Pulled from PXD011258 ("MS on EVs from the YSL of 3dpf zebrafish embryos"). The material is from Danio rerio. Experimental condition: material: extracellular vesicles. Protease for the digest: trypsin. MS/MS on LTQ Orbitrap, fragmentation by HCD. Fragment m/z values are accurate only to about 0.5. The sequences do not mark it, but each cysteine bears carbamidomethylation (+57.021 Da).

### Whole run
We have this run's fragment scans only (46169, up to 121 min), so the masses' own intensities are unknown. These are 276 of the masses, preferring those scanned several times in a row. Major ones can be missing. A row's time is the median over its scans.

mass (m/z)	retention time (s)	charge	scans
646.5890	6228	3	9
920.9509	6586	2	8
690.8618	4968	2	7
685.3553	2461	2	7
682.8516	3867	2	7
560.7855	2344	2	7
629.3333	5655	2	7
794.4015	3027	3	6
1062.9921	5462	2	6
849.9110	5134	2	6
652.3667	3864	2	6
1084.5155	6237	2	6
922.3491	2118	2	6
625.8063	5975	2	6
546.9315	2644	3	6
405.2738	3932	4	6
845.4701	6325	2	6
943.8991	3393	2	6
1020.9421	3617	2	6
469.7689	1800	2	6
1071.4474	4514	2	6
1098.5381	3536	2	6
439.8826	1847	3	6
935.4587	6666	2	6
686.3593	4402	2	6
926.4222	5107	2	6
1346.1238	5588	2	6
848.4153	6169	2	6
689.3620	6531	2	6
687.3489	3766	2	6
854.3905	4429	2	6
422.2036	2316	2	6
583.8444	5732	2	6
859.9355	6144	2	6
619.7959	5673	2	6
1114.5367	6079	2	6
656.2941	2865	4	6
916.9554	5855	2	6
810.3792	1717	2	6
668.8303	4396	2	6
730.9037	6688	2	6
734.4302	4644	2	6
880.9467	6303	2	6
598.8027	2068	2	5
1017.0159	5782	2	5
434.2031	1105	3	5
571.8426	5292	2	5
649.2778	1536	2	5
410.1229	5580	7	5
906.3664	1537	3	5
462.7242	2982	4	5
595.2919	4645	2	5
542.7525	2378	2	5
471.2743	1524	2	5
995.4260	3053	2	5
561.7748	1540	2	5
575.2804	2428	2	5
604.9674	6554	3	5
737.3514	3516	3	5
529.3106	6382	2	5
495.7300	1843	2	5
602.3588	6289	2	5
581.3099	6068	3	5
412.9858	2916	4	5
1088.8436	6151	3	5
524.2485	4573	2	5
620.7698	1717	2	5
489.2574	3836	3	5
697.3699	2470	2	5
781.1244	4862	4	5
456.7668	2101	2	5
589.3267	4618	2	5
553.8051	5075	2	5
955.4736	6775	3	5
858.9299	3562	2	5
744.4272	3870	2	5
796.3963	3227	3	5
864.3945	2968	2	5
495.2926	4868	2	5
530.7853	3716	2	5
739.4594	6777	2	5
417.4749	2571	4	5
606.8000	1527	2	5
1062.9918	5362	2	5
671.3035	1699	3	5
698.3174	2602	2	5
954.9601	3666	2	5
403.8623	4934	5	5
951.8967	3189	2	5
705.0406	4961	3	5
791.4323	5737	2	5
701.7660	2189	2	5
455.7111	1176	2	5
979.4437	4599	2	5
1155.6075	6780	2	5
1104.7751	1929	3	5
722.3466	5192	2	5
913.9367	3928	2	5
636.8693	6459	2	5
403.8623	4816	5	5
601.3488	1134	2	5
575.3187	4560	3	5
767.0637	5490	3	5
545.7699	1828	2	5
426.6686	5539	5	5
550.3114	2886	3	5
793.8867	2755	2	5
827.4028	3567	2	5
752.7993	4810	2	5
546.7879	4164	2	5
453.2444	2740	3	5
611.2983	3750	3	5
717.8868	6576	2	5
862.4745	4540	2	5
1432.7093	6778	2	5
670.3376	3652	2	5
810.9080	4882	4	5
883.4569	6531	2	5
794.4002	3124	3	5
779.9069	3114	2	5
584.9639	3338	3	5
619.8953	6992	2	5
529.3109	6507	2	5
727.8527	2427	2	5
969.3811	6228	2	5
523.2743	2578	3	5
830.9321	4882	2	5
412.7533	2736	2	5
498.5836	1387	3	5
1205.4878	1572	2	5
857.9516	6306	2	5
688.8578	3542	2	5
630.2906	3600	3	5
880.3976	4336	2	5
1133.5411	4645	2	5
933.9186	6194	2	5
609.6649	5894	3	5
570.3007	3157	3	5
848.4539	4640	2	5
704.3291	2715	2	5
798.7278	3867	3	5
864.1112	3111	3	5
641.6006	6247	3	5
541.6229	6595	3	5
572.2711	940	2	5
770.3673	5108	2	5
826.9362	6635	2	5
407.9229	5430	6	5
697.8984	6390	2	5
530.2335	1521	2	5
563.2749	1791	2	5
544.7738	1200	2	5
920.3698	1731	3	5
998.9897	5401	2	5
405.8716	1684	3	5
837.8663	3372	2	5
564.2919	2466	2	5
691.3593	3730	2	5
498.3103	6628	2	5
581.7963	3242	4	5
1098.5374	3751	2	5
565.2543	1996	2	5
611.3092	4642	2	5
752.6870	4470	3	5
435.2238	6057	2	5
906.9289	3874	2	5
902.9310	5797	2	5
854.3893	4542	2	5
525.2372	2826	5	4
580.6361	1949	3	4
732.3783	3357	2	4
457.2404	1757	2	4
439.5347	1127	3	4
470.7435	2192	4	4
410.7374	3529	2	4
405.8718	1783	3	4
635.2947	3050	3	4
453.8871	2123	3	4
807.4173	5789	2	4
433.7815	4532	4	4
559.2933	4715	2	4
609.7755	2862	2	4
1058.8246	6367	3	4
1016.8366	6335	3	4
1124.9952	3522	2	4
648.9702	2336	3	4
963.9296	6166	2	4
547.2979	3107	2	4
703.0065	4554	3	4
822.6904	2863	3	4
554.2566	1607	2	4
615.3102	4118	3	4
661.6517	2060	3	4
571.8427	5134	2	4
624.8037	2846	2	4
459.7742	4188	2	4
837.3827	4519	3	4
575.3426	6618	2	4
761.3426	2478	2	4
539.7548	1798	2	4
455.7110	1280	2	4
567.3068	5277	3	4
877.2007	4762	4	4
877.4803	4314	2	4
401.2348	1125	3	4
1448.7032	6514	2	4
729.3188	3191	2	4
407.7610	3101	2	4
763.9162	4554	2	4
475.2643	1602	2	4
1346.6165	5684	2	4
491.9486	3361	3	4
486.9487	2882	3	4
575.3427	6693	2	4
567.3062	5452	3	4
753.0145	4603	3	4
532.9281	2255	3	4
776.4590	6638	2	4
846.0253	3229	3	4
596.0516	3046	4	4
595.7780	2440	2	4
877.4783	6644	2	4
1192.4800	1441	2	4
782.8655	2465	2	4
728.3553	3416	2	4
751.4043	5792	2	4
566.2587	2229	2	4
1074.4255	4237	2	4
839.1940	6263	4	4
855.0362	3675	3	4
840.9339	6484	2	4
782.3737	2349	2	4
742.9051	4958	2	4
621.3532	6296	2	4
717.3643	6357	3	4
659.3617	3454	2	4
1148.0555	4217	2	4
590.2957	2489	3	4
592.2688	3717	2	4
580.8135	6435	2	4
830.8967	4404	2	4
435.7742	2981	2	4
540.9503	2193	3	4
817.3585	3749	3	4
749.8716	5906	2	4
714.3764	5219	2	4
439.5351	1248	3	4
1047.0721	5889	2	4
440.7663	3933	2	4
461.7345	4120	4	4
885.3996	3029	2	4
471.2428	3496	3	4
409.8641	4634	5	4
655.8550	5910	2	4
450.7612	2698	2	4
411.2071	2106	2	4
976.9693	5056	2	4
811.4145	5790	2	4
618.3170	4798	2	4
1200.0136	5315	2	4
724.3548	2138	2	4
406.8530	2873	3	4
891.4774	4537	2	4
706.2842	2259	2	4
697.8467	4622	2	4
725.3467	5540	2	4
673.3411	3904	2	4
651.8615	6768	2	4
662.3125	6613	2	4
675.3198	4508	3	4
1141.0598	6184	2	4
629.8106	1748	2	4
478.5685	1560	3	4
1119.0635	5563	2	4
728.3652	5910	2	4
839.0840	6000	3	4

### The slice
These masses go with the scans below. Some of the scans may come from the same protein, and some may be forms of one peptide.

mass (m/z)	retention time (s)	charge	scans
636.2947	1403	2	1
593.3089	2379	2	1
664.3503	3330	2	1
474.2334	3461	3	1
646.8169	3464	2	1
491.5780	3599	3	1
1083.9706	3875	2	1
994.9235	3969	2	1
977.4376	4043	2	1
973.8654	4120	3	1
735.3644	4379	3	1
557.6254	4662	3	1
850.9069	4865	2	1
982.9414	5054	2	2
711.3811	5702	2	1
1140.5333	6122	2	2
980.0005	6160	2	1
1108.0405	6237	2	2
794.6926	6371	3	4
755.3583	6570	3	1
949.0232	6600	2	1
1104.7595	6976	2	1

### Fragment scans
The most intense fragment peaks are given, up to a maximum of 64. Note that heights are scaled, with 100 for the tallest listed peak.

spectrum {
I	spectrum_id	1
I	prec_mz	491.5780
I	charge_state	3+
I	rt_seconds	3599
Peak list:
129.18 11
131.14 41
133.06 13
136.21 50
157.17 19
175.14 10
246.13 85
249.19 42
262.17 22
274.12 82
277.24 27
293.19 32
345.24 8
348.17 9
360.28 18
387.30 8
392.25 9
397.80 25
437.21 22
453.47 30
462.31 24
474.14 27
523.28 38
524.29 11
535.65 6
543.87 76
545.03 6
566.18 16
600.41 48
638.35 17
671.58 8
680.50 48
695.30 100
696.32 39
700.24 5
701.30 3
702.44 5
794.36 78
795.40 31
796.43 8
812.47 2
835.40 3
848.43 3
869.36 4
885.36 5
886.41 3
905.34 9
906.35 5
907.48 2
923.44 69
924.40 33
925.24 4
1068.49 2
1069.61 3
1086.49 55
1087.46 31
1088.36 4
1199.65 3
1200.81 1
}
Peptide candidates:
  ICLYEVGDYKGR (0.99)
From: Beta-crystallin B1 (crybb1l1, E7F8M1)
Explained peaks:
| m/z | ion |
|---|---|
| 136.21 | Y immonium |
| 157.17 | y1-H2O |
| 175.14 | y1 |
| 246.13 | a2 |
| 262.17 | y4²⁺ |
| 274.12 | b2 |
| 348.17 | y6²⁺ |
| 360.28 | y3 |
| 387.30 | b3 |
| 397.80 | y7²⁺ |
| 462.31 | y8²⁺ |
| 523.28 | y4 |
| 524.29 | y4 isotope |
| 543.87 | y9²⁺ |
| 600.41 | y10²⁺ |
| 638.35 | y5 |
| 680.50 | y11²⁺ |
| 695.30 | y6 |
| 696.32 | y6 isotope |
| 794.36 | y7 |
| 795.40 | y7 isotope |
| 835.40 | b7 |
| 923.44 | y8 |
| 924.40 | y8 isotope |
| 1068.49 | y9-H2O |
| 1086.49 | y9 |
| 1087.46 | y9 isotope |
| 1199.65 | y10 |
| 1200.81 | y10 isotope |

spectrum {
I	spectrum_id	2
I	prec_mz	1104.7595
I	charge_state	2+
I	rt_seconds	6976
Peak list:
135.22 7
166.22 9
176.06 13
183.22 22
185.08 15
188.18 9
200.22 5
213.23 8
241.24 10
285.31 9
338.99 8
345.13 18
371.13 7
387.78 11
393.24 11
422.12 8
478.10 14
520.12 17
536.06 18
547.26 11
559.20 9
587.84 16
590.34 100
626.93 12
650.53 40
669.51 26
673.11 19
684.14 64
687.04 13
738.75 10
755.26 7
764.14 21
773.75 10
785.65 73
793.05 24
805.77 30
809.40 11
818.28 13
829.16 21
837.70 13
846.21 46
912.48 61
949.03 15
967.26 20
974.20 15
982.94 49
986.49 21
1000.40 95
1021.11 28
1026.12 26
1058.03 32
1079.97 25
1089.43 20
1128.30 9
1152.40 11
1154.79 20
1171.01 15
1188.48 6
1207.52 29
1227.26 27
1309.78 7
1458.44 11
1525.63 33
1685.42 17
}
Peptide candidates: unidentified

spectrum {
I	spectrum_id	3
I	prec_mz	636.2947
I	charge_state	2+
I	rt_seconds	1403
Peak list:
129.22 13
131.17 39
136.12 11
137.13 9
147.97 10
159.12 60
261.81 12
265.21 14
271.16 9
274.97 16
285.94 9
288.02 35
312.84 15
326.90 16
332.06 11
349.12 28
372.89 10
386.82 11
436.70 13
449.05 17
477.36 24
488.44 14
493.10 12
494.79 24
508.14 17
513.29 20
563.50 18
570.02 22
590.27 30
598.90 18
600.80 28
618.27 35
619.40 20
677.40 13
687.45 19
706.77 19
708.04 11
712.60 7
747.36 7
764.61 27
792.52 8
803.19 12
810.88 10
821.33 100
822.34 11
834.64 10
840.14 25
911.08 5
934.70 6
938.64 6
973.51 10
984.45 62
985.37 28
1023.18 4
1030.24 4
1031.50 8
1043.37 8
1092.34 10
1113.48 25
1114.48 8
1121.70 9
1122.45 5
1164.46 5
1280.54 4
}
Peptide candidates:
  SAEYGSSLQSSR (0.99)
Explained peaks:
| m/z | ion |
|---|---|
| 131.17 | a2 |
| 136.12 | Y immonium |
| 159.12 | b2 |
| 288.02 | b3 |
| 332.06 | y3-NH3 |
| 349.12 | y3 |
| 508.14 | b5 |
| 590.27 | y5 |
| 677.40 | y6 |
| 747.36 | y7-NH3 |
| 821.33 | y8 |
| 822.34 | y8 isotope |
| 984.45 | y9 |
| 985.37 | y9 isotope |
| 1113.48 | y10 |
| 1114.48 | y10 isotope |

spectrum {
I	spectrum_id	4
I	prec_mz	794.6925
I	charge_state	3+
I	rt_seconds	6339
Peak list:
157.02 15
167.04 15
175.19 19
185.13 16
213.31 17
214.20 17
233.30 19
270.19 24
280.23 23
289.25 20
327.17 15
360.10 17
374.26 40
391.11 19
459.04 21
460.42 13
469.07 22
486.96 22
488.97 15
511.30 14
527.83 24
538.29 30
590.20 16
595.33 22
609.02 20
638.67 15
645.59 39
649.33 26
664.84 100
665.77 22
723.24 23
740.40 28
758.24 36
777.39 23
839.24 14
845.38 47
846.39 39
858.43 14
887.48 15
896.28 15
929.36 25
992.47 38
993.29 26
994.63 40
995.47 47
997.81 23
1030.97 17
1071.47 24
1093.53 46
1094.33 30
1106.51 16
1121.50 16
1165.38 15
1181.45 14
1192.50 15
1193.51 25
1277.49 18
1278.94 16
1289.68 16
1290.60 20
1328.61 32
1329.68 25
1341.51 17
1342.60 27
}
Peptide candidates:
  KMEIM[Oxidation]DDDVPSLFSYGFTDR (0.50)
  KM[Oxidation]EIMDDDVPSLFSYGFTDR (0.50)
From: Beta-crystallin B1 (crybb1l1, E7F8M1)
Explained peaks (top candidate):
| m/z | ion |
|---|---|
| 175.19 | y1 |
| 391.11 | y3 |
| 538.29 | y4 |
| 595.33 | y5 |
| 645.59 | y11²⁺ |
| 649.33 | b5 |
| 740.40 | y6-H2O |
| 758.24 | y6 |
| 845.38 | y7 |
| 858.43 | y15-H2O²⁺ |
| 992.47 | y8 |
| 993.29 | y8 isotope |
| 997.81 | y17²⁺ |
| 1093.53 | b9 |
| 1192.50 | y10 |
| 1277.49 | b11 |
| 1289.68 | y11 |

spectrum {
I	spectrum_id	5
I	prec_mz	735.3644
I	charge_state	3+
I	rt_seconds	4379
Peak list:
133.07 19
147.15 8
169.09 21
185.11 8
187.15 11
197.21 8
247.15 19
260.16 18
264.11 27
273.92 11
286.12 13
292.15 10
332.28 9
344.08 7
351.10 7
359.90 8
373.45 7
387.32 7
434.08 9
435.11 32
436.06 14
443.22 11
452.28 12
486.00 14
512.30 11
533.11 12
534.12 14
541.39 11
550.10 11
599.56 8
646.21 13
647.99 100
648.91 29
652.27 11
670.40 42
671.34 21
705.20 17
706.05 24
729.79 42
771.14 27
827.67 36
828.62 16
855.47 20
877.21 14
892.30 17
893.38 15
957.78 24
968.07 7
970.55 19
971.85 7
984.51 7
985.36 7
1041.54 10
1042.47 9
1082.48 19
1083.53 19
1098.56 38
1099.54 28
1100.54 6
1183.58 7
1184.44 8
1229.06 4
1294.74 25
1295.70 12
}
Peptide candidates:
  QYCVIMDPVGADGKPQLGQK (0.99)
From: Major vault protein (mvp, Q6P3L0)
Explained peaks:
| m/z | ion |
|---|---|
| 147.15 | y1 |
| 264.11 | a2 |
| 292.15 | b2 |
| 332.28 | y3 |
| 434.08 | b3-H2O |
| 435.11 | b3-NH3 |
| 452.28 | b3 |
| 486.00 | y9²⁺ |
| 512.30 | y10-H2O²⁺ |
| 534.12 | b4-NH3 |
| 550.10 | y11²⁺ |
| 599.56 | y12²⁺ |
| 646.21 | b5-H2O |
| 647.99 | y13²⁺ |
| 670.40 | y6 |
| 671.34 | y6 isotope |
| 729.79 | precursor-H2O³⁺ |
| 771.14 | y15²⁺ |
| 827.67 | y16²⁺ |
| 855.47 | y8 |
| 877.21 | y17²⁺ |
| 892.30 | b7-H2O |
| 970.55 | y9 |
| 1041.54 | y10 |
| 1098.56 | y11 |
| 1099.54 | y11 isotope |
| 1294.74 | y13 |
| 1295.70 | y13 isotope |

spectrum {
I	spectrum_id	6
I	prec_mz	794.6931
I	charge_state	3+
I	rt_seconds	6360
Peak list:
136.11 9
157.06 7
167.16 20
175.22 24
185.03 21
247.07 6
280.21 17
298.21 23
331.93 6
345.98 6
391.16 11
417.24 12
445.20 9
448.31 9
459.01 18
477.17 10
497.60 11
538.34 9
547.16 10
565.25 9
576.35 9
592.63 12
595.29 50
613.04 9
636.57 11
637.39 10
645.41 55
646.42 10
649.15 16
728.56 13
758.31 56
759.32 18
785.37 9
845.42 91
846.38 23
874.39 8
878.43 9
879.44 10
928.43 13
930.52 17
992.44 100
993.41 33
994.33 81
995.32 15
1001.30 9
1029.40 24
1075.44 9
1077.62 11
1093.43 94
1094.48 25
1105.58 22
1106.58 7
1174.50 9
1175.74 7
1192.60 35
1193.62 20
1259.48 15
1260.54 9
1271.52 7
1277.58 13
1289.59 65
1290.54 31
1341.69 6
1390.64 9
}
Peptide candidates:
  KM[Oxidation]EIMDDDVPSLFSYGFTDR (0.50)
  KMEIM[Oxidation]DDDVPSLFSYGFTDR (0.50)
From: Beta-crystallin B1 (crybb1l1, E7F8M1)
Explained peaks (top candidate):
| m/z | ion |
|---|---|
| 136.11 | Y immonium |
| 157.06 | y1-H2O |
| 175.22 | y1 |
| 298.21 | y5²⁺ |
| 391.16 | y3 |
| 497.60 | b8²⁺ |
| 538.34 | y4 |
| 547.16 | b9²⁺ |
| 595.29 | y5 |
| 645.41 | y11²⁺ |
| 649.15 | b5 |
| 758.31 | y6 |
| 759.32 | y6 isotope |
| 845.42 | y7 |
| 846.38 | y7 isotope |
| 879.44 | b7 |
| 992.44 | y8 |
| 993.41 | y8 isotope |
| 994.33 | b8 |
| 995.32 | b8 isotope |
| 1075.44 | b9-H2O |
| 1093.43 | b9 |
| 1094.48 | b9 isotope |
| 1105.58 | y9 |
| 1106.58 | y9 isotope |
| 1174.50 | y10-H2O |
| 1192.60 | y10 |
| 1193.62 | y10 isotope |
| 1259.48 | b11-H2O |
| 1260.54 | b11-H2O isotope |
| 1271.52 | y11-H2O |
| 1277.58 | b11 |
| 1289.59 | y11 |
| 1290.54 | y11 isotope |
| 1390.64 | b12 |

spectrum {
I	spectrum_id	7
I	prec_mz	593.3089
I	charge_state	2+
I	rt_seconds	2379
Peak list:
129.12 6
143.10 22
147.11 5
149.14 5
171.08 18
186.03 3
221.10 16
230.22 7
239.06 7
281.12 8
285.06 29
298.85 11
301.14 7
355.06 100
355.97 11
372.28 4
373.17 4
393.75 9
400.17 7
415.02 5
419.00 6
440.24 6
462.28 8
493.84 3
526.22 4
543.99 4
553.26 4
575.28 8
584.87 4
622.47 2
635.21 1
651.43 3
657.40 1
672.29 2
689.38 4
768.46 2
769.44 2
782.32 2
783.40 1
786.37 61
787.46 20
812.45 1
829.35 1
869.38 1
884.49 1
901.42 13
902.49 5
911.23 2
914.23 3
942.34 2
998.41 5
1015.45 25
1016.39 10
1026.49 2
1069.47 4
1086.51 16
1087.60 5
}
Peptide candidates: no confident match

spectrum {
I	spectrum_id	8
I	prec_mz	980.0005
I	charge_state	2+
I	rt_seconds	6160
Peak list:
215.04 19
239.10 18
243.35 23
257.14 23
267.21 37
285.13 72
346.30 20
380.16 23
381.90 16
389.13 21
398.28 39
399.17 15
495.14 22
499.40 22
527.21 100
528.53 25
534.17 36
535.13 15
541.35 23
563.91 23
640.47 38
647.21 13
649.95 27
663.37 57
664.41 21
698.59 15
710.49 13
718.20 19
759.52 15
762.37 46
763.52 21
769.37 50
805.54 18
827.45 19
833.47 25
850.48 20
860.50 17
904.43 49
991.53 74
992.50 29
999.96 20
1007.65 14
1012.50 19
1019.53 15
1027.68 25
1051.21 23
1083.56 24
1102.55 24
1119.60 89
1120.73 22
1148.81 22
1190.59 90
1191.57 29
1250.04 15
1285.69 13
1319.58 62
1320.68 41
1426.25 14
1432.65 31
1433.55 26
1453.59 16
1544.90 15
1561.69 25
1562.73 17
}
Peptide candidates:
  [Acetyl]-ELLELEAQSAAVESTGAAK (0.85)
From: Major vault protein (mvp, Q6P3L0)
Explained peaks:
| m/z | ion |
|---|---|
| 257.14 | a2 |
| 267.21 | b2-H2O |
| 285.13 | b2 |
| 346.30 | y4 |
| 380.16 | b3-H2O |
| 398.28 | b3 |
| 399.17 | b3 isotope |
| 527.21 | b4 |
| 534.17 | y6 |
| 535.13 | y6 isotope |
| 640.47 | b5 |
| 663.37 | y7 |
| 664.41 | y7 isotope |
| 762.37 | y8 |
| 763.52 | y8 isotope |
| 769.37 | b6 |
| 833.47 | y9 |
| 904.43 | y10 |
| 991.53 | y11 |
| 992.50 | y11 isotope |
| 1102.55 | y12-NH3 |
| 1119.60 | y12 |
| 1120.73 | y12 isotope |
| 1190.59 | y13 |
| 1191.57 | y13 isotope |
| 1319.58 | y14 |
| 1320.68 | y14 isotope |
| 1432.65 | y15 |
| 1433.55 | y15 isotope |
| 1561.69 | y16 |
| 1562.73 | y16 isotope |

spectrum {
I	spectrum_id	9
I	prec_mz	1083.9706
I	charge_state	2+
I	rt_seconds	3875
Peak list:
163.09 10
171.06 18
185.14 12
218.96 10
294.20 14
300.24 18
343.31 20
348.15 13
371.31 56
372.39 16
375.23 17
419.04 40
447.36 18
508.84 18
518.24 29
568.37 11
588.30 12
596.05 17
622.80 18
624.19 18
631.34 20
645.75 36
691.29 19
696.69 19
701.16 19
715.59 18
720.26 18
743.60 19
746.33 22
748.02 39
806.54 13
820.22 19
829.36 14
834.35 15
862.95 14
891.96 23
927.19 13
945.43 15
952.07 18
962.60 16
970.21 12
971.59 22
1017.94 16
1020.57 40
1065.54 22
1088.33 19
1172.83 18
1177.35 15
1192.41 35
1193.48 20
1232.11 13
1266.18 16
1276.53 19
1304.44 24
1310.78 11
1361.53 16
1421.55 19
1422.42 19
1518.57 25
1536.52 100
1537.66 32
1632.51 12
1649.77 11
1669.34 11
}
Peptide candidates:
  AVEAFIDTQGDEAEEEERE (0.99)
From: Major vault protein (mvp, Q6P3L0)
Explained peaks:
| m/z | ion |
|---|---|
| 171.06 | b2 |
| 300.24 | b3 |
| 371.31 | b4 |
| 372.39 | b4 isotope |
| 518.24 | b5 |
| 568.37 | y9²⁺ |
| 631.34 | b6 |
| 691.29 | y5 |
| 746.33 | b7 |
| 820.22 | y6 |
| 829.36 | b8-H2O |
| 1020.57 | y8 |
| 1192.41 | y10 |
| 1193.48 | y10 isotope |
| 1276.53 | b12 |
| 1421.55 | y12 |
| 1422.42 | y12 isotope |
| 1518.57 | y13-H2O |
| 1536.52 | y13 |
| 1537.66 | y13 isotope |
| 1649.77 | y14 |

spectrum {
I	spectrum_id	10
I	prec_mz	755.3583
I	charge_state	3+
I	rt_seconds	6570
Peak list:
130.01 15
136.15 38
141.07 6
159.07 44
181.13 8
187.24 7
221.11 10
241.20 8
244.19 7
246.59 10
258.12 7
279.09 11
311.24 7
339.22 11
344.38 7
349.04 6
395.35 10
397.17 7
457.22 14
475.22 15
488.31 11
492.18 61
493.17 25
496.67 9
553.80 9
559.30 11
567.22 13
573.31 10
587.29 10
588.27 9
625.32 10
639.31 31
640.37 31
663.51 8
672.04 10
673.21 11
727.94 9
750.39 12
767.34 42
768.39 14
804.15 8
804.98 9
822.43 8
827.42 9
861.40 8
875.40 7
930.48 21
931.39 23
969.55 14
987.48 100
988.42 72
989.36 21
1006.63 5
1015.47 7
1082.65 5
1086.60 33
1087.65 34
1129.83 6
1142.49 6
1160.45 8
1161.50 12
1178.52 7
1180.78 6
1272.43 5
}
Peptide candidates:
  VGSIMVSCGTWVGYQFPGYR (0.99)
From: Beta-crystallin B1 (crybb1l1, E7F8M1)
Explained peaks:
| m/z | ion |
|---|---|
| 136.15 | Y immonium |
| 159.07 | W immonium |
| 244.19 | b3 |
| 246.59 | y4²⁺ |
| 339.22 | b4-H2O |
| 395.35 | y3 |
| 475.22 | y4-NH3 |
| 488.31 | b5 |
| 492.18 | y4 |
| 493.17 | y4 isotope |
| 496.67 | b10²⁺ |
| 559.30 | a6 |
| 587.29 | b6 |
| 639.31 | y5 |
| 750.39 | y6-NH3 |
| 767.34 | y6 |
| 768.39 | y6 isotope |
| 930.48 | y7 |
| 969.55 | y8-H2O |
| 987.48 | y8 |
| 988.42 | y8 isotope |
| 1086.60 | y9 |
| 1178.52 | b11 |

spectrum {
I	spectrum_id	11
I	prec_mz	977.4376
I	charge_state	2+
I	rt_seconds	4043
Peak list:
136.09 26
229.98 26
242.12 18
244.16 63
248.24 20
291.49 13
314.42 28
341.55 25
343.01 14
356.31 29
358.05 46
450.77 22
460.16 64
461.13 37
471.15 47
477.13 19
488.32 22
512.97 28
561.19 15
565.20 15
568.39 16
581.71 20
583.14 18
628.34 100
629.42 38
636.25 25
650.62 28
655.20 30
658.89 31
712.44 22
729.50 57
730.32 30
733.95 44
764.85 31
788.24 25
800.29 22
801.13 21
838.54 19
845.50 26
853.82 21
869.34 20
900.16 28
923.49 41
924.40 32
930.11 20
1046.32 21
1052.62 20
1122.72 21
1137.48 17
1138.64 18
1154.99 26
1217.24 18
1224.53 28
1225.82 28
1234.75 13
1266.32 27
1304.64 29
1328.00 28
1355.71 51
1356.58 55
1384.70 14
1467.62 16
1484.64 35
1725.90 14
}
Peptide candidates:
  DQNLQMSCTFTPAPDTK (0.99)
From: Thy-1 cell surface antigen (thy1, A2BFD8)
Explained peaks:
| m/z | ion |
|---|---|
| 244.16 | b2 |
| 248.24 | y2 |
| 358.05 | b3 |
| 460.16 | y4 |
| 471.15 | b4 |
| 628.34 | y6 |
| 629.42 | y6 isotope |
| 712.44 | b6-H2O or y7-NH3 |
| 729.50 | y7 |
| 800.29 | b7-NH3 |
| 1137.48 | y10 |
| 1224.53 | y11 |
| 1355.71 | y12 |

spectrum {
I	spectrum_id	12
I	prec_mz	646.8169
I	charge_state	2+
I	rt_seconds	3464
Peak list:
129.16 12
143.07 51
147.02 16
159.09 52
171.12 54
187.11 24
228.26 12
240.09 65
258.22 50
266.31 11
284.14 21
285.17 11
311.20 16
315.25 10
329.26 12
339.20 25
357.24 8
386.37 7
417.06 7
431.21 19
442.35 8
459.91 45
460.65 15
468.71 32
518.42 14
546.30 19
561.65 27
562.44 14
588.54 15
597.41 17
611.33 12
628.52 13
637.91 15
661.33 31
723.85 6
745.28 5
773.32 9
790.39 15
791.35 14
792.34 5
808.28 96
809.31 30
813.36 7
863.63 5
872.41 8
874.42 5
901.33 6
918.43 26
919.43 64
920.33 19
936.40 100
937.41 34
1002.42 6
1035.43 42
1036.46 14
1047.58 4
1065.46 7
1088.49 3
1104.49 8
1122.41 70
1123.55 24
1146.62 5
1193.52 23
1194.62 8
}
Peptide candidates:
  VASVQFDDFHK (0.99)
From: Major vault protein (mvp, Q6P3L0)
Explained peaks:
| m/z | ion |
|---|---|
| 129.16 | y1-H2O |
| 143.07 | a2 |
| 147.02 | y1 |
| 171.12 | b2 |
| 240.09 | b3-H2O |
| 258.22 | b3 |
| 284.14 | y2 |
| 329.26 | a4 |
| 339.20 | b4-H2O |
| 357.24 | b4 |
| 431.21 | y3 |
| 468.71 | y7²⁺ |
| 518.42 | y8²⁺ |
| 546.30 | y4 |
| 561.65 | y9²⁺ |
| 597.41 | y10²⁺ |
| 637.91 | precursor-H2O²⁺ |
| 661.33 | y5 |
| 790.39 | y6-H2O |
| 808.28 | y6 |
| 809.31 | y6 isotope |
| 918.43 | y7-H2O |
| 936.40 | y7 |
| 937.41 | y7 isotope |
| 1035.43 | y8 |
| 1036.46 | y8 isotope |
| 1104.49 | y9-H2O |
| 1122.41 | y9 |
| 1123.55 | y9 isotope |
| 1146.62 | b10 |
| 1193.52 | y10 |
| 1194.62 | y10 isotope |

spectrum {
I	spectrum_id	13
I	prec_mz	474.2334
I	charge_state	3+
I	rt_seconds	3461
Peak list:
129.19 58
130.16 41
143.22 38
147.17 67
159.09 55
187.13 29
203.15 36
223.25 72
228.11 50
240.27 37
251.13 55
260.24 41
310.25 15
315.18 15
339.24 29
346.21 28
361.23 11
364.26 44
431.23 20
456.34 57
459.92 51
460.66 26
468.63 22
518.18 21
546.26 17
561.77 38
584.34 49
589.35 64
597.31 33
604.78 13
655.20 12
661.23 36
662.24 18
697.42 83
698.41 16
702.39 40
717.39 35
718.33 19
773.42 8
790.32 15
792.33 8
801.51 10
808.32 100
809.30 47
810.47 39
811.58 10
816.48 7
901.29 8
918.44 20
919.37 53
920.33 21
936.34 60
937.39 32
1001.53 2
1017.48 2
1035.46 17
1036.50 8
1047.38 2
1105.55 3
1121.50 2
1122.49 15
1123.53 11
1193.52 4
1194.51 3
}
Compared with scan 12, the neutral mass is about 128.06 Da heavier. Recurring here: that scan's y6, y7, y8, y8²⁺, y9, y9²⁺, y10 and y10²⁺.
Peptide candidates:
  GAVASVQFDDFHK (0.99)
From: Major vault protein (mvp, Q6P3L0)
Explained peaks:
| m/z | ion |
|---|---|
| 147.17 | y1 |
| 228.11 | b3 |
| 431.23 | y3 |
| 518.18 | y8²⁺ |
| 546.26 | y4 |
| 561.77 | y9²⁺ |
| 597.31 | y10²⁺ |
| 661.23 | y5 |
| 662.24 | y5 isotope |
| 790.32 | y6-H2O |
| 808.32 | y6 |
| 809.30 | y6 isotope |
| 936.34 | y7 |
| 937.39 | y7 isotope |
| 1017.48 | y8-H2O |
| 1035.46 | y8 |
| 1036.50 | y8 isotope |
| 1105.55 | y9-NH3 |
| 1122.49 | y9 |
| 1123.53 | y9 isotope |
| 1193.52 | y10 |
| 1194.51 | y10 isotope |

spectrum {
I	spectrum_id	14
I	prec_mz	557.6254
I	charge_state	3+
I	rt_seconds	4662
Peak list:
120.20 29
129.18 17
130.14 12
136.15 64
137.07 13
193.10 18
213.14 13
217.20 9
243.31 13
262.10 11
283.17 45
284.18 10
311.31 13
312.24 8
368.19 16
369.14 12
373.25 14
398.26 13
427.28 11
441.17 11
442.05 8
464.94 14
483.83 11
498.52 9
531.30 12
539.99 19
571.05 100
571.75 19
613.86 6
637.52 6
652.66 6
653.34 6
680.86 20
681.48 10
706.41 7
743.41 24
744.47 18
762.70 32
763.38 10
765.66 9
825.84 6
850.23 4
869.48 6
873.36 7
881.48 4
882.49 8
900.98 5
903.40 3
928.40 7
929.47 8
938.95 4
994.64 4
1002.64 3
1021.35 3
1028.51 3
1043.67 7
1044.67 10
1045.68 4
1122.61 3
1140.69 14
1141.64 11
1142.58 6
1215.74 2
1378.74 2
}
Peptide candidates:
  FYGYPDGKPCILIK (0.99)
From: Sodium/potassium-transporting ATPase subunit beta (atp1b2a, A0A8M9PKU7)
Explained peaks:
| m/z | ion |
|---|---|
| 120.20 | F immonium |
| 129.18 | y1-H2O |
| 136.15 | Y immonium |
| 243.31 | y2-NH3 |
| 283.17 | a2 |
| 311.31 | b2 |
| 368.19 | b3 |
| 373.25 | y3 |
| 464.94 | b8²⁺ or y8²⁺ |
| 531.30 | b4 |
| 571.05 | y10²⁺ |
| 652.66 | y11²⁺ |
| 680.86 | y12²⁺ |
| 706.41 | b12²⁺ |
| 743.41 | y6 or b6 |
| 762.70 | y13²⁺ |
| 763.38 | b13²⁺ |
| 928.40 | b8 |
| 1043.67 | y9 |
| 1122.61 | y10-H2O |
| 1140.69 | y10 |
| 1141.64 | y10 isotope |

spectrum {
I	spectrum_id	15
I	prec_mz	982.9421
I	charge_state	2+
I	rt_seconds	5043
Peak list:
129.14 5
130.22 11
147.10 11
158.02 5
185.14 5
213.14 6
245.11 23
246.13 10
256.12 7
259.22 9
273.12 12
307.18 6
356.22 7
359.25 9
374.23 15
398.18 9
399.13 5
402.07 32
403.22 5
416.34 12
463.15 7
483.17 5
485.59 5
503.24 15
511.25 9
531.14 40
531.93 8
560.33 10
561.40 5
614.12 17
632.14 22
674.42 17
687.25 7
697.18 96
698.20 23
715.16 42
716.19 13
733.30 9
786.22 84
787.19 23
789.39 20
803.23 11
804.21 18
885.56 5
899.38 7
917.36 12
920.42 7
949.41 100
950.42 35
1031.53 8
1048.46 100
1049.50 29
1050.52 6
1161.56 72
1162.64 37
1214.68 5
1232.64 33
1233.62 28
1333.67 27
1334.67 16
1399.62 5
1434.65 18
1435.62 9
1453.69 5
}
Peptide candidates:
  [Delta:H(2)C(2)]-MDEEIAALVVDNGSGMCK (0.90)
From: Actin, cytoplasmic 1 (actba, Q7ZVI7)
Explained peaks:
| m/z | ion |
|---|---|
| 129.14 | y1-H2O |
| 147.10 | y1 |
| 158.02 | b1 |
| 245.11 | a2 |
| 273.12 | b2 |
| 307.18 | y2 |
| 374.23 | a3 |
| 402.07 | b3 |
| 403.22 | b3 isotope |
| 503.24 | a4 |
| 531.14 | b4 |
| 687.25 | a6 |
| 697.18 | b6-H2O |
| 698.20 | b6-H2O isotope |
| 715.16 | b6 |
| 716.19 | b6 isotope |
| 786.22 | b7 |
| 787.19 | b7 isotope |
| 899.38 | b8 |
| 1434.65 | y14 |
| 1435.62 | y14 isotope |
| 1453.69 | b14-NH3 |

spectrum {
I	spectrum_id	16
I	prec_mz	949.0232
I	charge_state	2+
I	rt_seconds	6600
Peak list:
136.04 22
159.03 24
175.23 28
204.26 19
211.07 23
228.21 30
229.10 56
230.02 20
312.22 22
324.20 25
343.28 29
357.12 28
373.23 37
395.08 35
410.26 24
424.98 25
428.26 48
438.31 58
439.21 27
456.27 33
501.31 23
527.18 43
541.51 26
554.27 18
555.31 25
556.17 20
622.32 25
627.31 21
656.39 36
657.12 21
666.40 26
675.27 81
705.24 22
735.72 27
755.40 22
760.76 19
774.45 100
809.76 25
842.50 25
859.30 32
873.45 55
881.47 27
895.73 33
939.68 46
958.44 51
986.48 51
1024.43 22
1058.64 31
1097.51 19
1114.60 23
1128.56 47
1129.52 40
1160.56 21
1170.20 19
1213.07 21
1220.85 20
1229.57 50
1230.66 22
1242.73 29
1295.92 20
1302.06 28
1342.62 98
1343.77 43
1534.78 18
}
Peptide candidates:
  EVLGGVLDQIVVSSQPTR (0.99)
From: Collagen alpha-6(VI) chain (col6a4a, A0AB32TBZ3)
Explained peaks:
| m/z | ion |
|---|---|
| 175.23 | y1 |
| 211.07 | b2-H2O |
| 229.10 | b2 |
| 324.20 | b3-H2O |
| 373.23 | y3 |
| 428.26 | a5 |
| 456.27 | b5 |
| 501.31 | y4 |
| 555.31 | b6 |
| 675.27 | y6 |
| 755.40 | a8 |
| 774.45 | y7 |
| 873.45 | y8 |
| 939.68 | precursor-H2O²⁺ |
| 986.48 | y9 |
| 1024.43 | b10 |
| 1097.51 | y10-NH3 |
| 1114.60 | y10 |
| 1229.57 | y11 |
| 1230.66 | y11 isotope |
| 1342.62 | y12 |
| 1343.77 | y12 isotope |

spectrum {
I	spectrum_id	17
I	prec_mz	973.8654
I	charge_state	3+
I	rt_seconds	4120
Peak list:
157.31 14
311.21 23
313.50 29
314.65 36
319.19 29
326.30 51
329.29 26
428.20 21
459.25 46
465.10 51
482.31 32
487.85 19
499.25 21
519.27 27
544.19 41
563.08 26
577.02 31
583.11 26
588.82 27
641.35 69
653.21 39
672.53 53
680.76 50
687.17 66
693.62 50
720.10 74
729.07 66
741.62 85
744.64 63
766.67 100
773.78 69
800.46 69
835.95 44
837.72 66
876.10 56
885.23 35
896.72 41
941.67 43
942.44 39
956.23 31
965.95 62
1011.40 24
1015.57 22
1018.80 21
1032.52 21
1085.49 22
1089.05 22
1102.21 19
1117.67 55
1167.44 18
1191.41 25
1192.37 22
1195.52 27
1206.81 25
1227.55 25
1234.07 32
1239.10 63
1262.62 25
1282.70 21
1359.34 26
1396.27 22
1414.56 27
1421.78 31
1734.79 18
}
Peptide candidates: no reliable match

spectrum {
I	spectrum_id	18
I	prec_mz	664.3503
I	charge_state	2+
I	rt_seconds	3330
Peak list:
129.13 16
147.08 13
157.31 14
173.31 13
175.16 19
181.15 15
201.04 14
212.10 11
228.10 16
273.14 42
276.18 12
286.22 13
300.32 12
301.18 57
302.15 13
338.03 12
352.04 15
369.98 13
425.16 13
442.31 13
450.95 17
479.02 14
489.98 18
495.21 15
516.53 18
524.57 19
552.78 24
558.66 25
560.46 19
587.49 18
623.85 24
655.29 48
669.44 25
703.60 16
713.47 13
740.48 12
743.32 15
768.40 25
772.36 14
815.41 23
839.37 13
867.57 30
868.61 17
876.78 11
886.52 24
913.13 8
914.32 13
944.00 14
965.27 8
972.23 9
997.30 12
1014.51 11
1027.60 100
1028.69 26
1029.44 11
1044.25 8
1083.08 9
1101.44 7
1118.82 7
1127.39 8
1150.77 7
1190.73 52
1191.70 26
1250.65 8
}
Peptide candidates:
  HYCVVLNPAVR (0.99)
From: Major vault protein (mvp, Q6P3L0)
Explained peaks:
| m/z | ion |
|---|---|
| 175.16 | y1 |
| 273.14 | a2 |
| 301.18 | b2 |
| 442.31 | y4 |
| 655.29 | precursor-H2O²⁺ |
| 669.44 | y6 |
| 768.40 | y7 |
| 772.36 | b6 |
| 867.57 | y8 |
| 868.61 | y8 isotope |
| 886.52 | b7 |
| 1027.60 | y9 |
| 1028.69 | y9 isotope |
| 1190.73 | y10 |
| 1191.70 | y10 isotope |

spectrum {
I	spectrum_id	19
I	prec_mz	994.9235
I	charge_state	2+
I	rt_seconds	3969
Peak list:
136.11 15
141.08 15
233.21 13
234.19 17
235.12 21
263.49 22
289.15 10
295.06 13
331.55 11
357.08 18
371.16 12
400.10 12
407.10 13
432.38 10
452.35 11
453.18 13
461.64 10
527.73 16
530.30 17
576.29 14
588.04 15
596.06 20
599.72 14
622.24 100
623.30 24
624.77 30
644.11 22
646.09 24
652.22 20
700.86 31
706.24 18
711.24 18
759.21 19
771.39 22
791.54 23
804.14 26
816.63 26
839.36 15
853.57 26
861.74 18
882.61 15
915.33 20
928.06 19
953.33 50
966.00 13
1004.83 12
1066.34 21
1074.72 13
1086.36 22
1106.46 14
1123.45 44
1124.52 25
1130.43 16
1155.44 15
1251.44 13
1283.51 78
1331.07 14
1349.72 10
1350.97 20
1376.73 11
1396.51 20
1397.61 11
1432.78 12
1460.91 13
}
Peptide candidates:
  VYSENLCGLSEDPCMSK (0.99)
From: Myosin-binding protein C, fast-type (mybpc2b, A0A8M1N4T5)
Explained peaks:
| m/z | ion |
|---|---|
| 136.11 | Y immonium |
| 234.19 | y2 |
| 235.12 | a2 |
| 576.29 | b5-NH3 |
| 622.24 | y5 |
| 623.30 | y5 isotope |
| 706.24 | b6 |
| 953.33 | y8 |
| 1066.34 | y9 |
| 1106.46 | b10-NH3 or y10-NH3 |
| 1123.45 | y10 |
| 1124.52 | y10 isotope |
| 1283.51 | y11 |
| 1396.51 | y12 |
| 1397.61 | y12 isotope |

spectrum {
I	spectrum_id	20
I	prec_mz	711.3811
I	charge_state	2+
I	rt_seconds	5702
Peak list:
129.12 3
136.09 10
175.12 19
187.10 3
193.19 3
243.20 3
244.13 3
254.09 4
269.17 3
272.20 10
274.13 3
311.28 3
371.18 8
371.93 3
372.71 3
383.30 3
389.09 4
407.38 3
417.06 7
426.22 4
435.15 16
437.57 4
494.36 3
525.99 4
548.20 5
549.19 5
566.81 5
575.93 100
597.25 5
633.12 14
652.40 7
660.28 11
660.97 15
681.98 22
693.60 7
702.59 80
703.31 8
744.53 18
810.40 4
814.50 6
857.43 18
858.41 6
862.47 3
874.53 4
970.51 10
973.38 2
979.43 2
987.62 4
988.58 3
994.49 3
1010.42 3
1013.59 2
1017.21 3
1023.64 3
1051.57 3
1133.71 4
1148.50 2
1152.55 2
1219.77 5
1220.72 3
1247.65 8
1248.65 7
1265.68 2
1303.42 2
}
Peptide candidates:
  [Acetyl]-NDYLLSFRPVR (0.90)
From: Beta-crystallin B1 (crybb1l1, E7F8M1)
Explained peaks:
| m/z | ion |
|---|---|
| 129.12 | a1 |
| 136.09 | Y immonium |
| 175.12 | y1 |
| 244.13 | a2 |
| 254.09 | b2-H2O |
| 272.20 | b2 |
| 274.13 | y2 |
| 371.18 | y3 |
| 417.06 | b3-H2O |
| 435.15 | b3 |
| 494.36 | y8²⁺ |
| 548.20 | b4 |
| 575.93 | y9²⁺ |
| 633.12 | y10²⁺ |
| 702.59 | precursor-H2O²⁺ |
| 744.53 | y6-NH3 |
| 857.43 | y7-NH3 |
| 858.41 | y7-NH3 isotope |
| 874.53 | y7 |
| 970.51 | y8-NH3 |
| 987.62 | y8 |
| 988.58 | y8 isotope |
| 1051.57 | b8 |
| 1133.71 | y9-NH3 |
| 1148.50 | b9 |
| 1247.65 | b10 |
| 1265.68 | y10 |

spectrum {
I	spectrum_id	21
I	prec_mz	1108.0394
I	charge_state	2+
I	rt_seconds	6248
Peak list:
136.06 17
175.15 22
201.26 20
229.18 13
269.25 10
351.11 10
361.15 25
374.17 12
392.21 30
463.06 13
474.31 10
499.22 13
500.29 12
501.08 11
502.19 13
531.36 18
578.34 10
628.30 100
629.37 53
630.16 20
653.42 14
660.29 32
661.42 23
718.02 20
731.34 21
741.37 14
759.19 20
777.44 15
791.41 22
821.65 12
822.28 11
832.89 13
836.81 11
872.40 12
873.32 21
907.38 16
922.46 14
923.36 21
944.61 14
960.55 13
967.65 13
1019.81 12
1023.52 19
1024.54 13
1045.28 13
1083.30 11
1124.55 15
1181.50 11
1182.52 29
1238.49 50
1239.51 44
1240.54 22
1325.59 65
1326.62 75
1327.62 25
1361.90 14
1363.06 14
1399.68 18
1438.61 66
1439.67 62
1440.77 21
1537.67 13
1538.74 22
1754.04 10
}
Peptide candidates:
  DLYANTVLSGGTTMYPGIADR (0.99)
From: Actin, cytoplasmic 1 (actba, Q7ZVI7) (or a close relative)
Explained peaks:
| m/z | ion |
|---|---|
| 136.06 | Y immonium |
| 175.15 | y1 |
| 229.18 | b2 |
| 361.15 | y3 |
| 374.17 | b3-H2O |
| 392.21 | b3 |
| 463.06 | b4 |
| 474.31 | y4 |
| 531.36 | y5 |
| 628.30 | y6 |
| 629.37 | y6 isotope |
| 660.29 | b6-H2O |
| 777.44 | b7 |
| 791.41 | y7 |
| 872.40 | b8-H2O |
| 873.32 | b8-NH3 |
| 922.46 | y8 |
| 960.55 | b9-NH3 |
| 1023.52 | y9 |
| 1024.54 | y9 isotope |
| 1124.55 | y10 |
| 1181.50 | y11 |
| 1238.49 | y12 |
| 1239.51 | y12 isotope |
| 1325.59 | y13 |
| 1438.61 | y14 |
| 1439.67 | y14 isotope |
| 1537.67 | y15 |

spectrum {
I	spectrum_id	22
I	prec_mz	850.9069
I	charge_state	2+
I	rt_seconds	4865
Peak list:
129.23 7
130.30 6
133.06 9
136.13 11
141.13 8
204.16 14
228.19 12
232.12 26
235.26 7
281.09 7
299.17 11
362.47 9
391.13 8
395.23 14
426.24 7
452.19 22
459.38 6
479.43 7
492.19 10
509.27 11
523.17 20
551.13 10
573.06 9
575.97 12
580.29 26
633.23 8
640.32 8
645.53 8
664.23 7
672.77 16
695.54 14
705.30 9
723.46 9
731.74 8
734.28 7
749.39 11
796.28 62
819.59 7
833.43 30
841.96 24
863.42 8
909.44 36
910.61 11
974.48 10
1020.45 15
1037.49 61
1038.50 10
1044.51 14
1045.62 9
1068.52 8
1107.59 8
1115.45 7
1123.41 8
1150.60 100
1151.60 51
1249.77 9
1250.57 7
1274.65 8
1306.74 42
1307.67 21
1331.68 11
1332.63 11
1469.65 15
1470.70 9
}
Peptide candidates:
  CAYGVLQITDANYGR (0.99)
From: L-rhamnose-binding lectin CSL3 (si:dkeyp-46h3.6, A3KQ75)
Explained peaks:
| m/z | ion |
|---|---|
| 133.06 | a1 |
| 136.13 | Y immonium |
| 204.16 | a2 |
| 232.12 | b2 or y2 |
| 395.23 | y3 or b3 |
| 452.19 | b4 |
| 492.19 | y4-NH3 |
| 509.27 | y4 |
| 523.17 | a5 |
| 551.13 | b5 |
| 575.97 | y10²⁺ |
| 580.29 | y5 |
| 664.23 | b6 |
| 796.28 | y7 |
| 841.96 | precursor-H2O²⁺ |
| 909.44 | y8 |
| 910.61 | y8 isotope |
| 1020.45 | y9-NH3 |
| 1037.49 | y9 |
| 1038.50 | y9 isotope |
| 1150.60 | y10 |
| 1151.60 | y10 isotope |
| 1249.77 | y11 |
| 1306.74 | y12 |
| 1307.67 | y12 isotope |
| 1469.65 | b13 |
| 1470.70 | b13 isotope |

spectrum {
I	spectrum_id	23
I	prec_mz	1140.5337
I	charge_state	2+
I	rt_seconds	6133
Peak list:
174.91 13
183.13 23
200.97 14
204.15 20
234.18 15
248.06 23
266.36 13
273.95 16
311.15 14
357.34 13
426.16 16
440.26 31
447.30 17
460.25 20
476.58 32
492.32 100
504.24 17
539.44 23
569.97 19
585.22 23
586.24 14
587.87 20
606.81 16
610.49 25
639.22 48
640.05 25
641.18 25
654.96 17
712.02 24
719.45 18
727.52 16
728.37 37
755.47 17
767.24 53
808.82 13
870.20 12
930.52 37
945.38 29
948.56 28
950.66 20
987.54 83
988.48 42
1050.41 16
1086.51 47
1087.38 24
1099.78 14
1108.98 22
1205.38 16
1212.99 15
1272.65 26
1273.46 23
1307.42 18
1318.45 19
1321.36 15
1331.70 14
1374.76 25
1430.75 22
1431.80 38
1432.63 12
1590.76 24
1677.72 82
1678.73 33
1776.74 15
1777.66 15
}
Compared with scan 10, the neutral mass is about 16.00 Da heavier. The peaks in common include that scan's y4, y5, y6, y7, y8 and y9. Shifted by that mass: that scan's b5 to 504.24.
Peptide candidates:
  VGSIM[Oxidation]VSCGTWVGYQFPGYR (0.99)
From: Beta-crystallin B1 (crybb1l1, E7F8M1)
Explained peaks:
| m/z | ion |
|---|---|
| 357.34 | b4 |
| 492.32 | y4 |
| 504.24 | b5 |
| 639.22 | y5 |
| 640.05 | y5 isotope |
| 767.24 | y6 |
| 930.52 | y7 |
| 987.54 | y8 |
| 988.48 | y8 isotope |
| 1086.51 | y9 |
| 1087.38 | y9 isotope |
| 1272.65 | y10 |
| 1273.46 | y10 isotope |
| 1430.75 | y12 |
| 1590.76 | y13 |
| 1677.72 | y14 |
| 1678.73 | y14 isotope |
| 1776.74 | y15 |
| 1777.66 | y15 isotope |

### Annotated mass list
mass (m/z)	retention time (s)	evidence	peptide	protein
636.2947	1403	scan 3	SAEYGSSLQSSR	-
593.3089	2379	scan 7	not assigned	-
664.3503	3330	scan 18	HYCVVLNPAVR	mvp
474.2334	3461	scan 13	GAVASVQFDDFHK	mvp
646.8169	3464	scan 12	VASVQFDDFHK	mvp
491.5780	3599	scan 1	ICLYEVGDYKGR	crybb1l1
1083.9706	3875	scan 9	AVEAFIDTQGDEAEEEERE	mvp
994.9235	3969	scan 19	VYSENLCGLSEDPCMSK	mybpc2b
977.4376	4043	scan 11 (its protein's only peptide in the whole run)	DQNLQMSCTFTPAPDTK	thy1 (rests on one peptide)
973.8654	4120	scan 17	not assigned	-
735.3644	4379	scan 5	QYCVIMDPVGADGKPQLGQK	mvp
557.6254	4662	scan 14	FYGYPDGKPCILIK	atp1b2a
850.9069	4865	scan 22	CAYGVLQITDANYGR	si:dkeyp-46h3.6
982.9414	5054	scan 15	[Delta:H(2)C(2)]-MDEEIAALVVDNGSGMCK	actba
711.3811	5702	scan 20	[Acetyl]-NDYLLSFRPVR	crybb1l1
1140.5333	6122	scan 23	VGSIM[Oxidation]VSCGTWVGYQFPGYR	crybb1l1
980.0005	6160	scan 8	[Acetyl]-ELLELEAQSAAVESTGAAK	mvp
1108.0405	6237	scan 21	DLYANTVLSGGTTMYPGIADR	actba (or a close relative)
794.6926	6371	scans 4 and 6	KM[Oxidation]EIMDDDVPSLFSYGFTDR (site uncertain)	crybb1l1
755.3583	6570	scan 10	VGSIMVSCGTWVGYQFPGYR	crybb1l1
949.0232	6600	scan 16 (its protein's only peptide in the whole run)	EVLGGVLDQIVVSSQPTR	col6a4a (rests on one peptide)
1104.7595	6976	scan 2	not assigned	-

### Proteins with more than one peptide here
- Scans 1, 4, 6, 10, 20 and 23: 4 peptides of Beta-crystallin B1 (crybb1l1, E7F8M1). These scans cover residues 104-114 and 122-173 of its 219 residues.
- Scans 5, 8, 9, 12, 13 and 18: 6 peptides of Major vault protein (mvp, Q6P3L0). These scans cover residues 61-71, 284-303, 340-358, 595-607 and 709-727 of its 863 residues.
- Scans 15 and 21: 2 peptides of Actin, cytoplasmic 1 (actba, Q7ZVI7). These scans cover residues 1-18 and 292-312 of its 375 residues. 1 of the peptides could also come from a close relative.